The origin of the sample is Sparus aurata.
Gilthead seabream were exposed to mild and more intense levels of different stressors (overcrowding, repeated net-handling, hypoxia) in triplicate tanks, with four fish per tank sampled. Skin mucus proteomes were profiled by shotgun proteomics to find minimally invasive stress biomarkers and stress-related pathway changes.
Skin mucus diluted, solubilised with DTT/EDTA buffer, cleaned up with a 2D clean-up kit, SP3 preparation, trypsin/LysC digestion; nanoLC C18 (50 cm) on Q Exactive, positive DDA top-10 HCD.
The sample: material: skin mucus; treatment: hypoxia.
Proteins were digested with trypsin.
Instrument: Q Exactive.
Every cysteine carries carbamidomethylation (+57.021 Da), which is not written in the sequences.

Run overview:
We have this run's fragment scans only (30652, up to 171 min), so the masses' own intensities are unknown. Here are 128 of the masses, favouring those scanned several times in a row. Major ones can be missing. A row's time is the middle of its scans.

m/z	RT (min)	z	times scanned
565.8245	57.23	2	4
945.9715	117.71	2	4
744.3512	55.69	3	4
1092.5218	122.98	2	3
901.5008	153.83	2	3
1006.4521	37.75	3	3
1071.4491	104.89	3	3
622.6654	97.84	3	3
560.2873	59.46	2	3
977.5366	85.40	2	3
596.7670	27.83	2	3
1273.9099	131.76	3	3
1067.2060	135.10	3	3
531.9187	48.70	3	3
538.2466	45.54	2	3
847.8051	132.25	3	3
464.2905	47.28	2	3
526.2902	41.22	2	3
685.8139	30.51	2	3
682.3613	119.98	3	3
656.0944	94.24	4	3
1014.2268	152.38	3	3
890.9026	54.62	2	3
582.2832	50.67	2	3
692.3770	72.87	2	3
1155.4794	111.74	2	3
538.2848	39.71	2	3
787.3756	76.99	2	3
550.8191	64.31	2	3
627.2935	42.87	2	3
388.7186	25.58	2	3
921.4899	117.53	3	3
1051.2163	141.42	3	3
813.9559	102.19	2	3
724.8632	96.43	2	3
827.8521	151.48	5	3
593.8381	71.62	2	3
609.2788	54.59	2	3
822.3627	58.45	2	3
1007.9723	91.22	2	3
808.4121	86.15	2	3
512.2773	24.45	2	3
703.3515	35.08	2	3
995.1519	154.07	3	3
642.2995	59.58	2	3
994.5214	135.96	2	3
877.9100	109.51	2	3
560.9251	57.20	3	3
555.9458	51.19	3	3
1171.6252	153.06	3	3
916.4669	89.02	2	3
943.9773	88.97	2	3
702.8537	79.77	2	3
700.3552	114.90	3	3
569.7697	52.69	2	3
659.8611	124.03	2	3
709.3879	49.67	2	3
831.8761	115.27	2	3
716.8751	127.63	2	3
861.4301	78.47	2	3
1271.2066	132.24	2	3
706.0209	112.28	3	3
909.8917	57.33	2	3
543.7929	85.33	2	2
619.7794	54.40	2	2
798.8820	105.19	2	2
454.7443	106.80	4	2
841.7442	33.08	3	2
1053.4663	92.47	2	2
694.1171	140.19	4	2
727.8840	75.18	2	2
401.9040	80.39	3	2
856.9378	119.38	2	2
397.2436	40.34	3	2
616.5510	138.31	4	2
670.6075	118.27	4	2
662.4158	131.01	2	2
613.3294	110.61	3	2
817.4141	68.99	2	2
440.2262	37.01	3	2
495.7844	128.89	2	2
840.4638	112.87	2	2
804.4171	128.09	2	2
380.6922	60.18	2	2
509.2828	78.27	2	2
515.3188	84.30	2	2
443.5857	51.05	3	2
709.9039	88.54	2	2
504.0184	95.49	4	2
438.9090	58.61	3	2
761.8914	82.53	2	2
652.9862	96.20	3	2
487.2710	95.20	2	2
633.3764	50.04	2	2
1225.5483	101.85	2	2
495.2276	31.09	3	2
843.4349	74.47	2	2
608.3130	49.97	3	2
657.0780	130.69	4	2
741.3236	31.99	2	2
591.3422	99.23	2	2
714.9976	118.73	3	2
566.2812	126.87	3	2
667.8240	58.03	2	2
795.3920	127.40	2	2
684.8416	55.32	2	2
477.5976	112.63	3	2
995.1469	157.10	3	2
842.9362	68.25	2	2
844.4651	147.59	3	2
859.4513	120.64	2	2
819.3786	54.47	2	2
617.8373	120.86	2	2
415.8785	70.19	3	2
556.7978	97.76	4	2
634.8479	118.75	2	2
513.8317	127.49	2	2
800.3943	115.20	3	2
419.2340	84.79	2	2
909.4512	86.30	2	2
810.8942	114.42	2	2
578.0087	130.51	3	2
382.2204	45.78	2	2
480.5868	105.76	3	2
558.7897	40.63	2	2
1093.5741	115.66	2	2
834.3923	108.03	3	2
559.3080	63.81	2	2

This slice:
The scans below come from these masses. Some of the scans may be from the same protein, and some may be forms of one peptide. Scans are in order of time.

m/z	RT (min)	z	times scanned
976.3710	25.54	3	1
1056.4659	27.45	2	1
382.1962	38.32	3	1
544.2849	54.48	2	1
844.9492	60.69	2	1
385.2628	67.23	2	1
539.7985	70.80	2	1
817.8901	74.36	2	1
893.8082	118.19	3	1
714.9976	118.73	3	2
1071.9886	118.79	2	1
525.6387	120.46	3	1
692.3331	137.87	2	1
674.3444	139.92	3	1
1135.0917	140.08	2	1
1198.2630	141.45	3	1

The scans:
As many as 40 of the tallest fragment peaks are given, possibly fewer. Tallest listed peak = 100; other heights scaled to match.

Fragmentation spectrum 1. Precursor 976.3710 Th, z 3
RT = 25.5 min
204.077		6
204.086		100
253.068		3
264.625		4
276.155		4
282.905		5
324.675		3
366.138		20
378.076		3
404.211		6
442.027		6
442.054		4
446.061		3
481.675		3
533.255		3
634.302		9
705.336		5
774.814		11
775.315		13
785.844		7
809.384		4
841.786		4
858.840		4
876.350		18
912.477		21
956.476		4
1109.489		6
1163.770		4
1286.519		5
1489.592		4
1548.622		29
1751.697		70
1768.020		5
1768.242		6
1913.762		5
Proposed sequence: FDGCYSN[+1378.4757]ATEQEK 90%
Protein: Alpha-galactosidase (NAGA, A0A671WXG3)
Assigned peaks: HexNAc at 204.086, Y1 at 1751.697, Y0 at 1548.622, HexHexNAc at 366.138, Y1++ at 876.350, Y0++ iso1 at 775.315, Y0++ at 774.814, y5 at 634.302, y3 at 404.211, y6 at 705.336, y11 at 1286.519, y2 at 276.155, y4 at 533.255

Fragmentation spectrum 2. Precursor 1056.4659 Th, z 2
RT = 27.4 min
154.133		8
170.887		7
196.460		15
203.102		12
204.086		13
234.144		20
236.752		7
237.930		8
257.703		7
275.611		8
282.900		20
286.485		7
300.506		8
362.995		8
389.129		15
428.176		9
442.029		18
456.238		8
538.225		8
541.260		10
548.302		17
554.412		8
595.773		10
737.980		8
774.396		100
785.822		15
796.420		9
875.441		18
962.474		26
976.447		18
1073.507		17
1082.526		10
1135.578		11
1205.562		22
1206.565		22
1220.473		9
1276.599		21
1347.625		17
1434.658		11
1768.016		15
Proposed sequence: TTTGDDSSAADQSTPESNISK 99%
Protein: Ras-responsive element-binding protein 1 (RREB1, A0A671WQ15)
Assigned peaks: y7 at 774.396, y9 at 962.474, y11 iso1 at 1206.565, y11 at 1205.562, y12 at 1276.599, y2 at 234.144, y8 at 875.441, y13 at 1347.625, y5 at 548.302, y10-NH3 at 1073.507, internal TGDD at 389.129, b2 at 203.102, y14 at 1434.658, internal PESNI at 541.260, internal PESN at 428.176

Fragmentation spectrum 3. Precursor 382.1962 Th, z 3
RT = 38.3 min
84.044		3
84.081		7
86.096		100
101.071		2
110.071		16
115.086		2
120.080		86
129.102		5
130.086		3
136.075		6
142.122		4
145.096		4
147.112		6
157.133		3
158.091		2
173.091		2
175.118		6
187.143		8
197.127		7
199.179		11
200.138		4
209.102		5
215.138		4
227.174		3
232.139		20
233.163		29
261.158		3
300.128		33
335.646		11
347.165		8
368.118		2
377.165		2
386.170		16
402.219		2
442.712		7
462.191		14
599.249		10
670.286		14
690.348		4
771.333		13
Proposed sequence: FIITAHDDGR 99%
Protein: Fascin (FSCN1, A0A671WDE7)
Assigned peaks: imm(L/I) at 86.096, imm(F) at 120.080, y5++ at 300.128, a2 at 233.163, y2 at 232.139, imm(H) at 110.071, y7++ at 386.170, y4 at 462.191, y6 at 670.286, y7 at 771.333, y6++ at 335.646, internal II-CO at 199.179, y5 at 599.249, y3 at 347.165, internal IT-CO at 187.143, internal IT-H2O at 197.127, y8++ at 442.712, y1 at 175.118, internal AH at 209.102, internal IT at 215.138, internal TA-CO at 145.096, b2 at 261.158, internal II at 227.174, internal TA at 173.091, internal HDD at 368.118, y1-NH3 at 158.091, y7-H2O++ at 377.165

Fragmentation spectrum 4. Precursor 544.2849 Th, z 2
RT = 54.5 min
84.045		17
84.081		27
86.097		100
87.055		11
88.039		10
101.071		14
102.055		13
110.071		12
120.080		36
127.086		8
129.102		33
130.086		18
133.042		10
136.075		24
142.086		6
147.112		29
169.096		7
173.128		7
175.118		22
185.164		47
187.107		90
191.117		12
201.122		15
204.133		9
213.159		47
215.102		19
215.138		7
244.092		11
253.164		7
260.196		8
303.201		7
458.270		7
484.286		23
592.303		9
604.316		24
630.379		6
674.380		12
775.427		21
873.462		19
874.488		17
Proposed sequence: DVDQLQEIK 99%
Protein: Argininosuccinate lyase (ASL, A0A671W5Y1)
Assigned peaks: imm(L/I) at 86.097, a2 at 187.107, y1-H2O at 129.102, y1 at 147.112, imm(K-NH3) at 84.081, b2 at 215.102, y7 at 873.462, y1-NH3 at 130.086, imm(E-H2O) at 84.045, imm(Q) at 101.071, imm(E) at 102.055, a1 at 88.039, y2 at 260.196, y5 at 630.379

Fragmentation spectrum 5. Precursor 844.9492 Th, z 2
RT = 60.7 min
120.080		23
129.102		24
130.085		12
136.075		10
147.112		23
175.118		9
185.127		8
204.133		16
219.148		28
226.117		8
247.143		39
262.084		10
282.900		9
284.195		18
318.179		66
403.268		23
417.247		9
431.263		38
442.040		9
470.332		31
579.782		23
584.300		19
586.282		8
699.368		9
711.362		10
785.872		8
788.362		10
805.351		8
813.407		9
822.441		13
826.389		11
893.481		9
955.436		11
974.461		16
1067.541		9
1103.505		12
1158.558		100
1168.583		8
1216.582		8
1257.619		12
Proposed sequence: FVALVPQKEEVDEGK isolated at M+1 99%
Protein: DNA helicase (XRCC6, A0A671TZ73)
Assigned peaks: y10 at 1158.558, b3 at 318.179, b2 at 247.143, b4 at 431.263, a2 at 219.148, y1-H2O at 129.102, a4 at 403.268, y10++ at 579.782, y1 at 147.112, imm(F) at 120.080, internal VAL at 284.195, y2 at 204.133, y1-NH3 at 130.085, y11 at 1257.619, internal PQKEEV at 711.362, internal AL at 185.127, y7 at 805.351, internal PQ at 226.117

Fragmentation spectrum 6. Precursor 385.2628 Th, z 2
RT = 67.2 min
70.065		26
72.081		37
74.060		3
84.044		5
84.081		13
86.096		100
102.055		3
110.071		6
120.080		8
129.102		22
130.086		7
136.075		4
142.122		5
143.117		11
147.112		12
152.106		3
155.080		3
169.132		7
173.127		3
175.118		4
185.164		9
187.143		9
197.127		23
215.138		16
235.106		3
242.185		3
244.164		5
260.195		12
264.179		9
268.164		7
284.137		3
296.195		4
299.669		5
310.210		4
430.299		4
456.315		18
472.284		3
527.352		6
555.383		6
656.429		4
Proposed sequence: LTVPVLK 90%
Protein: DNA helicase (XRCC6, A0A671TZ73)
Assigned peaks: imm(L/I) at 86.096, imm(V) at 72.081, imm(P) at 70.065, b2-H2O at 197.127, y1-H2O at 129.102, y4 at 456.315, b2 at 215.138, imm(K-NH3) at 84.081, y1 at 147.112, y2 at 260.195, a2 at 187.143, y1-NH3 at 130.086, y5 at 555.383, internal PVL at 310.210, y6 at 656.429, b3-H2O at 296.195, imm(T) at 74.060, y2-H2O at 242.185

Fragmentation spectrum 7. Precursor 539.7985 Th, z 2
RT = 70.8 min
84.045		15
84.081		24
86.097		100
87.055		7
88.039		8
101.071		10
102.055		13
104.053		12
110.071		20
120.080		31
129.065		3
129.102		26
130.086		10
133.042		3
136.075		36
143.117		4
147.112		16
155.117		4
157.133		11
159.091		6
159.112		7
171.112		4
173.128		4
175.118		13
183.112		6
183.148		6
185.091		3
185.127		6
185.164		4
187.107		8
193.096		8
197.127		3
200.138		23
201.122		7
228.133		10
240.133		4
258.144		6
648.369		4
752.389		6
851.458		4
Proposed sequence: NLVSYLNQK 90%
Protein: RNA-binding protein 15 (RBM15, A0A671YV71)
Assigned peaks: imm(L/I) at 86.097, imm(Y) at 136.075, y1-H2O at 129.102, imm(K-NH3) at 84.081, a2 at 200.138, y1 at 147.112, imm(Q-NH3) at 84.045, b2 at 228.133, imm(Q) at 101.071, y1-NH3 at 130.086, internal VS at 187.107, internal VS-CO at 159.112, a1 at 87.055, y6 at 752.389, y2-NH3 at 258.144, y7 at 851.458

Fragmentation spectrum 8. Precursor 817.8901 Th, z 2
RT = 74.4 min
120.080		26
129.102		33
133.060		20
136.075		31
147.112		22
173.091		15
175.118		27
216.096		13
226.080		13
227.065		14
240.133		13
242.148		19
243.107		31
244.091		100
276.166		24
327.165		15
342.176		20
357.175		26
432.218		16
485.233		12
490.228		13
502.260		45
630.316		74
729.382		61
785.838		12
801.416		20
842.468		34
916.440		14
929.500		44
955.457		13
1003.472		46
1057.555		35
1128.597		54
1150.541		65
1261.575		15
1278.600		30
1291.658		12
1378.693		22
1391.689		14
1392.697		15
Proposed sequence: DQLQFSDQQLQER 99%
Protein: von Willebrand factor A domain-containing protein 8 (VWA8, A0A671YBV1)
Assigned peaks: b2 at 244.091, y9 at 1150.541, y8 at 1003.472, y10 at 1278.600, y1 at 175.118, imm(F) at 120.080, b3 at 357.175, y6 at 801.416, y3 at 432.218, y11 iso1 at 1392.697, y10-NH3 at 1261.575, b2-NH3 at 227.065, y7 at 916.440, y11 at 1391.689, a2 at 216.096, b2-H2O at 226.080, b4 at 485.233

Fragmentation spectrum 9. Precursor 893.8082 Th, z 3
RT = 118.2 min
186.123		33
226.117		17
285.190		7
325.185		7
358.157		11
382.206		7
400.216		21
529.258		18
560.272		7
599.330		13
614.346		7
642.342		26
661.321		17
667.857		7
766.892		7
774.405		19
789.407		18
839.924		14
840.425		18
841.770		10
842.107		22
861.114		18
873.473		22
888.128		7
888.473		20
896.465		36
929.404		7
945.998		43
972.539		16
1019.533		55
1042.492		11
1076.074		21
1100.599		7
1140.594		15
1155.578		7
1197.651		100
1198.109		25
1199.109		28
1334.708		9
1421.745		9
Proposed sequence: VGKDELFVLEQSHPQVVLTAANER 99%
Protein: Fascin (FSCN1, A0A671WDE7)
Assigned peaks: y11 at 1197.651, y18++ at 1019.533, y17++ at 945.998, y16++ at 896.465, internal GK at 186.123, b6 at 642.342, y21++ at 1198.109, y8 at 873.473, y22+++ iso1 at 842.107, b4 at 400.216, y19++ at 1076.074, b8 at 888.473, y7 at 774.405, y15++ iso1 at 840.425, b7 at 789.407, b5 at 529.258, y6 at 661.321, internal PQ at 226.117, y9 at 972.539, y20++ at 1140.594, y15++ at 839.924, y11++ at 599.330, internal DEL at 358.157, y22+++ at 841.770, y13 at 1421.745, y12 at 1334.708, b4-H2O at 382.206, y10 at 1100.599, internal PQV at 325.185, y12++ at 667.857, b3 at 285.190, y5 at 560.272, a6 at 614.346, y14-NH3++ at 766.892, precursor-NH3+++ at 888.128

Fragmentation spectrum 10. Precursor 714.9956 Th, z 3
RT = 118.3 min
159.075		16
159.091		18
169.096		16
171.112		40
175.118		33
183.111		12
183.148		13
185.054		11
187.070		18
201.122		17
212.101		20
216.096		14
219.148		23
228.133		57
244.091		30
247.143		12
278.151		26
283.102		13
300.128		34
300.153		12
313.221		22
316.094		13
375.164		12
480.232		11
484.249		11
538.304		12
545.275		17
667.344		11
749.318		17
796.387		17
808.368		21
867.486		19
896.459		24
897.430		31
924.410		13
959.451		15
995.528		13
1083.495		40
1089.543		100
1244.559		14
Proposed sequence: NGQLAATMDSAGETEEFIMK 90%
Protein: Fascin (FSCN1, A0A671WDE7)
Assigned peaks: y9 at 1083.495, b3 at 300.128, y7 at 897.430, y2 at 278.151, y6 at 796.387, internal SAG at 216.096, b3-NH3 at 283.102, internal AATM at 375.164, y4 at 538.304, b5 at 484.249, y5 at 667.344

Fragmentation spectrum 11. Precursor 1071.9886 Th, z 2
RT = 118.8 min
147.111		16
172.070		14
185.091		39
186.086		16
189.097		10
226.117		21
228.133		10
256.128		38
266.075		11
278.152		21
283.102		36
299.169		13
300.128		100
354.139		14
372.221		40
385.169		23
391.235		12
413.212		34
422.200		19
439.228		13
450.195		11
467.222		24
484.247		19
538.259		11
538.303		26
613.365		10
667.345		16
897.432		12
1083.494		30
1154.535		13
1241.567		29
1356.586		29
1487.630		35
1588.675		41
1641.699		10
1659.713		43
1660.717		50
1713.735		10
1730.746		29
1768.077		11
Same neutral mass as scan 10, in a different charge state and at about the same time. Recurring here: scan 10's b3, b5, y2, y4, y5, y7 and y9.
Proposed sequence: NGQLAATMDSAGETEEFIMK 99%
Protein: Fascin (FSCN1, A0A671WDE7)
Assigned peaks: b3 at 300.128, y15 iso1 at 1660.717, y15 at 1659.713, y14 at 1588.675, b3-NH3 at 283.102, y13 at 1487.630, b4 at 413.212, y9 at 1083.494, y16 at 1730.746, y11 at 1241.567, y12 at 1356.586, y4 at 538.303, b5-NH3 at 467.222, y2 at 278.152, b5 at 484.247, internal GQ at 186.086, y5 at 667.345, y1 at 147.111, b2 at 172.070, internal GQL at 299.169, y10 at 1154.535, y7 at 897.432, y3 at 391.235, b6-NH3 at 538.259, y15-H2O at 1641.699, y16-NH3 at 1713.735

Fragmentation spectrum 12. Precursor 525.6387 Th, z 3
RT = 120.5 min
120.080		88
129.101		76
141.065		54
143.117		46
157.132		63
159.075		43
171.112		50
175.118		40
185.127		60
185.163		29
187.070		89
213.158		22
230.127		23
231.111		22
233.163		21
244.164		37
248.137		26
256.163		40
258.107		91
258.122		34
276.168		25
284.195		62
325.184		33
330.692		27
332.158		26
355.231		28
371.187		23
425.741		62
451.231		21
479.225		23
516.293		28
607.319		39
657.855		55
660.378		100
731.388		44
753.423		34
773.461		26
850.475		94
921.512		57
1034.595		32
Proposed sequence: ADAIAVIAPSFFKPK 99%
Protein: N-acetylneuraminate lyase (npl, A0A671X4G8)
Assigned peaks: y7 at 850.475, b3 at 258.107, b2 at 187.070, imm(F) at 120.080, y1-H2O at 129.101, internal AI-CO at 157.132, y7++ at 425.741, internal IAV at 284.195, internal AI at 185.127, y8 at 921.512, b13-NH3++ at 657.855, internal AV at 171.112, internal AV-CO at 143.117, a2 at 159.075, internal AIA at 256.163, internal PSFFK at 607.319, y2 at 244.164, y6 at 753.423, y5-NH3++ at 325.184, y9 at 1034.595, internal VI-CO at 185.163, y3-NH3 at 355.231, internal PSF at 332.158, internal FK at 276.168, b4 at 371.187, internal PSFF at 479.225, internal VI at 213.158

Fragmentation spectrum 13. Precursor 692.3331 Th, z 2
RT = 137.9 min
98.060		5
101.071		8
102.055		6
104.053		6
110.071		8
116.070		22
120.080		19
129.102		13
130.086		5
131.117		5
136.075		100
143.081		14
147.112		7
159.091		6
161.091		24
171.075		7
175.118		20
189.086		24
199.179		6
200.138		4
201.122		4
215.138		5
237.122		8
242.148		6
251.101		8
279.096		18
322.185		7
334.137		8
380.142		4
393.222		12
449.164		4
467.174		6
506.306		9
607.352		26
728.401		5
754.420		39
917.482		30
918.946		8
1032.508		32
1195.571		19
Proposed sequence: STYDYFTLAFR 99%
Protein: Fascin (FSCN1, A0A671WDE7)
Assigned peaks: imm(Y) at 136.075, y6 at 754.420, y8 at 1032.508, y7 at 917.482, y5 at 607.352, a2 at 161.091, b2 at 189.086, y1 at 175.118, imm(F) at 120.080, y9 at 1195.571, internal YD at 279.096, y3 at 393.222, y4 at 506.306, b3-H2O at 334.137, internal YD-CO at 251.101, b2-H2O at 171.075, y2 at 322.185, b4 at 467.174, internal TL at 215.138, b4-H2O at 449.164, internal TYD at 380.142

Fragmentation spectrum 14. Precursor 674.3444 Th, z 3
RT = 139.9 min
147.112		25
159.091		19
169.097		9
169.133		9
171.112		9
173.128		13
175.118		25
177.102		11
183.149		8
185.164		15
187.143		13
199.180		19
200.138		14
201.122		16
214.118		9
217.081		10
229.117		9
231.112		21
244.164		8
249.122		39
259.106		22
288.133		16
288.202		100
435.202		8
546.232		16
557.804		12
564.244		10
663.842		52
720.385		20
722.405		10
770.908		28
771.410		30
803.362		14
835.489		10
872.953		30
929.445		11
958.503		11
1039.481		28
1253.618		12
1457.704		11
Proposed sequence: EFGFTIPDRPIMVDDIR 99%
Protein: 5-oxoprolinase, ATP-hydrolysing (OPLAH, A0A671WEW8)
Assigned peaks: y2 at 288.202, y11++ at 663.842, a2 at 249.122, y13++ iso1 at 771.410, y15++ at 872.953, y13++ at 770.908, y1 at 175.118, b2-H2O at 259.106, y12++ at 720.385, internal DI-CO at 201.122, y9++ at 557.804, y8 at 958.503, b5-H2O at 564.244, internal DI at 229.117

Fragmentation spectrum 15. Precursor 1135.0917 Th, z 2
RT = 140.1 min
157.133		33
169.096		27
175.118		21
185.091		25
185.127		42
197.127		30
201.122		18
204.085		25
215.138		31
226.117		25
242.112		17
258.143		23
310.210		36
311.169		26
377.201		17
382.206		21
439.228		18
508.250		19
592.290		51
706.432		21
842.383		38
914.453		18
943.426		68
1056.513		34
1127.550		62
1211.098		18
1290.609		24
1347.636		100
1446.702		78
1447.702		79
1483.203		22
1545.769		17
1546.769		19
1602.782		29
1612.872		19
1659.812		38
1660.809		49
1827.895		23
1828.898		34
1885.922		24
Proposed sequence: AILSGPAGGVVGYAITSYSQTEK 99%
Protein: 5-oxoprolinase, ATP-hydrolysing (OPLAH, A0A671WEW8)
Assigned peaks: y12 at 1347.636, y13 iso1 at 1447.702, y13 at 1446.702, y8 at 943.426, y10 at 1127.550, y5 at 592.290, y16 iso1 at 1660.809, b2 at 185.127, y16 at 1659.812, y7 at 842.383, y9 at 1056.513, y18 iso1 at 1828.898, a2 at 157.133, internal IT at 215.138, internal IT-H2O at 197.127, y15 at 1602.782, internal PA at 169.096, internal GPA at 226.117, y11 at 1290.609, y2-H2O at 258.143, y18 at 1827.895, internal PAGGV at 382.206, y14 iso1 at 1546.769, internal LS at 201.122, y18++ at 914.453, y3 at 377.201, y14 at 1545.769, internal SGP at 242.112

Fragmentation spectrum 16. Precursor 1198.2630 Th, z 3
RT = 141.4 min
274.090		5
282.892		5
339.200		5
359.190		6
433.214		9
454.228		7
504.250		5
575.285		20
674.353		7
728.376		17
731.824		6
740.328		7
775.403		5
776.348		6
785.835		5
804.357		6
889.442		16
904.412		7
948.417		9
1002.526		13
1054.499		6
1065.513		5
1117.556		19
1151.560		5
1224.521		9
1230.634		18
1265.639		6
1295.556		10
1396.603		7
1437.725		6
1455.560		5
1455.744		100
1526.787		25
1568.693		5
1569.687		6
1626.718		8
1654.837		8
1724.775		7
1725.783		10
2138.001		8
Proposed sequence: YAGQYEHVFEATTAGVTLQAPQLDINTVAAGGGSR 99%
Protein: 5-oxoprolinase, ATP-hydrolysing (OPLAH, A0A671WEW8)
Assigned peaks: y15 at 1455.744, y16 at 1526.787, y7 at 575.285, y12 at 1117.556, y13 at 1230.634, y15++ at 728.376, y10 at 889.442, y11 at 1002.526, b11 at 1295.556, b16 iso1 at 1725.783, b8 at 948.417, b10 at 1224.521, y5 at 433.214, y17 at 1654.837, b20 at 2138.001, b12 at 1396.603, internal PQLD at 454.228, b16 at 1724.775, b17-H2O++ at 904.412, b13-H2O++ at 740.328, y8 at 674.353, b15-H2O++ at 804.357, b14 iso1 at 1569.687, y15-H2O at 1437.725, internal PQL at 339.200, y6 at 504.250, b14 at 1568.693, y9 at 775.403

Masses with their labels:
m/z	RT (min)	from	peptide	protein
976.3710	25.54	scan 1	FDGCYSN[+1378.4757]ATEQEK	NAGA
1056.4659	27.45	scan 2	TTTGDDSSAADQSTPESNISK	RREB1
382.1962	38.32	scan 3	FIITAHDDGR	FSCN1
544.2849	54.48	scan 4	DVDQLQEIK	ASL
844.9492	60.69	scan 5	FVALVPQKEEVDEGK isolated at M+1	XRCC6
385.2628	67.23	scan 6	LTVPVLK	XRCC6
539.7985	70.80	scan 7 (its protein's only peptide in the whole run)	NLVSYLNQK	RBM15 (rests on one peptide)
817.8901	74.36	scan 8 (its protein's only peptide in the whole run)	DQLQFSDQQLQER	VWA8 (rests on one peptide)
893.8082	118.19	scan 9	VGKDELFVLEQSHPQVVLTAANER	FSCN1
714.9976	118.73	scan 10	NGQLAATMDSAGETEEFIMK	FSCN1
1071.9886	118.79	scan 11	NGQLAATMDSAGETEEFIMK	FSCN1
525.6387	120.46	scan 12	ADAIAVIAPSFFKPK	npl
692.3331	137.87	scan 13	STYDYFTLAFR	FSCN1
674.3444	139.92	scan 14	EFGFTIPDRPIMVDDIR	OPLAH
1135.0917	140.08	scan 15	AILSGPAGGVVGYAITSYSQTEK	OPLAH
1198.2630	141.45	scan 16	YAGQYEHVFEATTAGVTLQAPQLDINTVAAGGGSR	OPLAH

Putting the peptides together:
- Scans 3, 9, 10, 11 and 13: 4 peptides of Fascin (FSCN1, A0A671WDE7). These scans cover residues 94-103, 250-273, 362-381 and 411-421 of its 497 residues.
- Scans 5 and 6: 2 peptides of DNA helicase (XRCC6, A0A671TZ73). These scans cover residues 432-446 and 600-606 of its 634 residues.
- Scans 14, 15 and 16: 3 peptides of 5-oxoprolinase, ATP-hydrolysing (OPLAH, A0A671WEW8). These scans cover residues 290-312, 330-364 and 636-652 of its 1307 residues.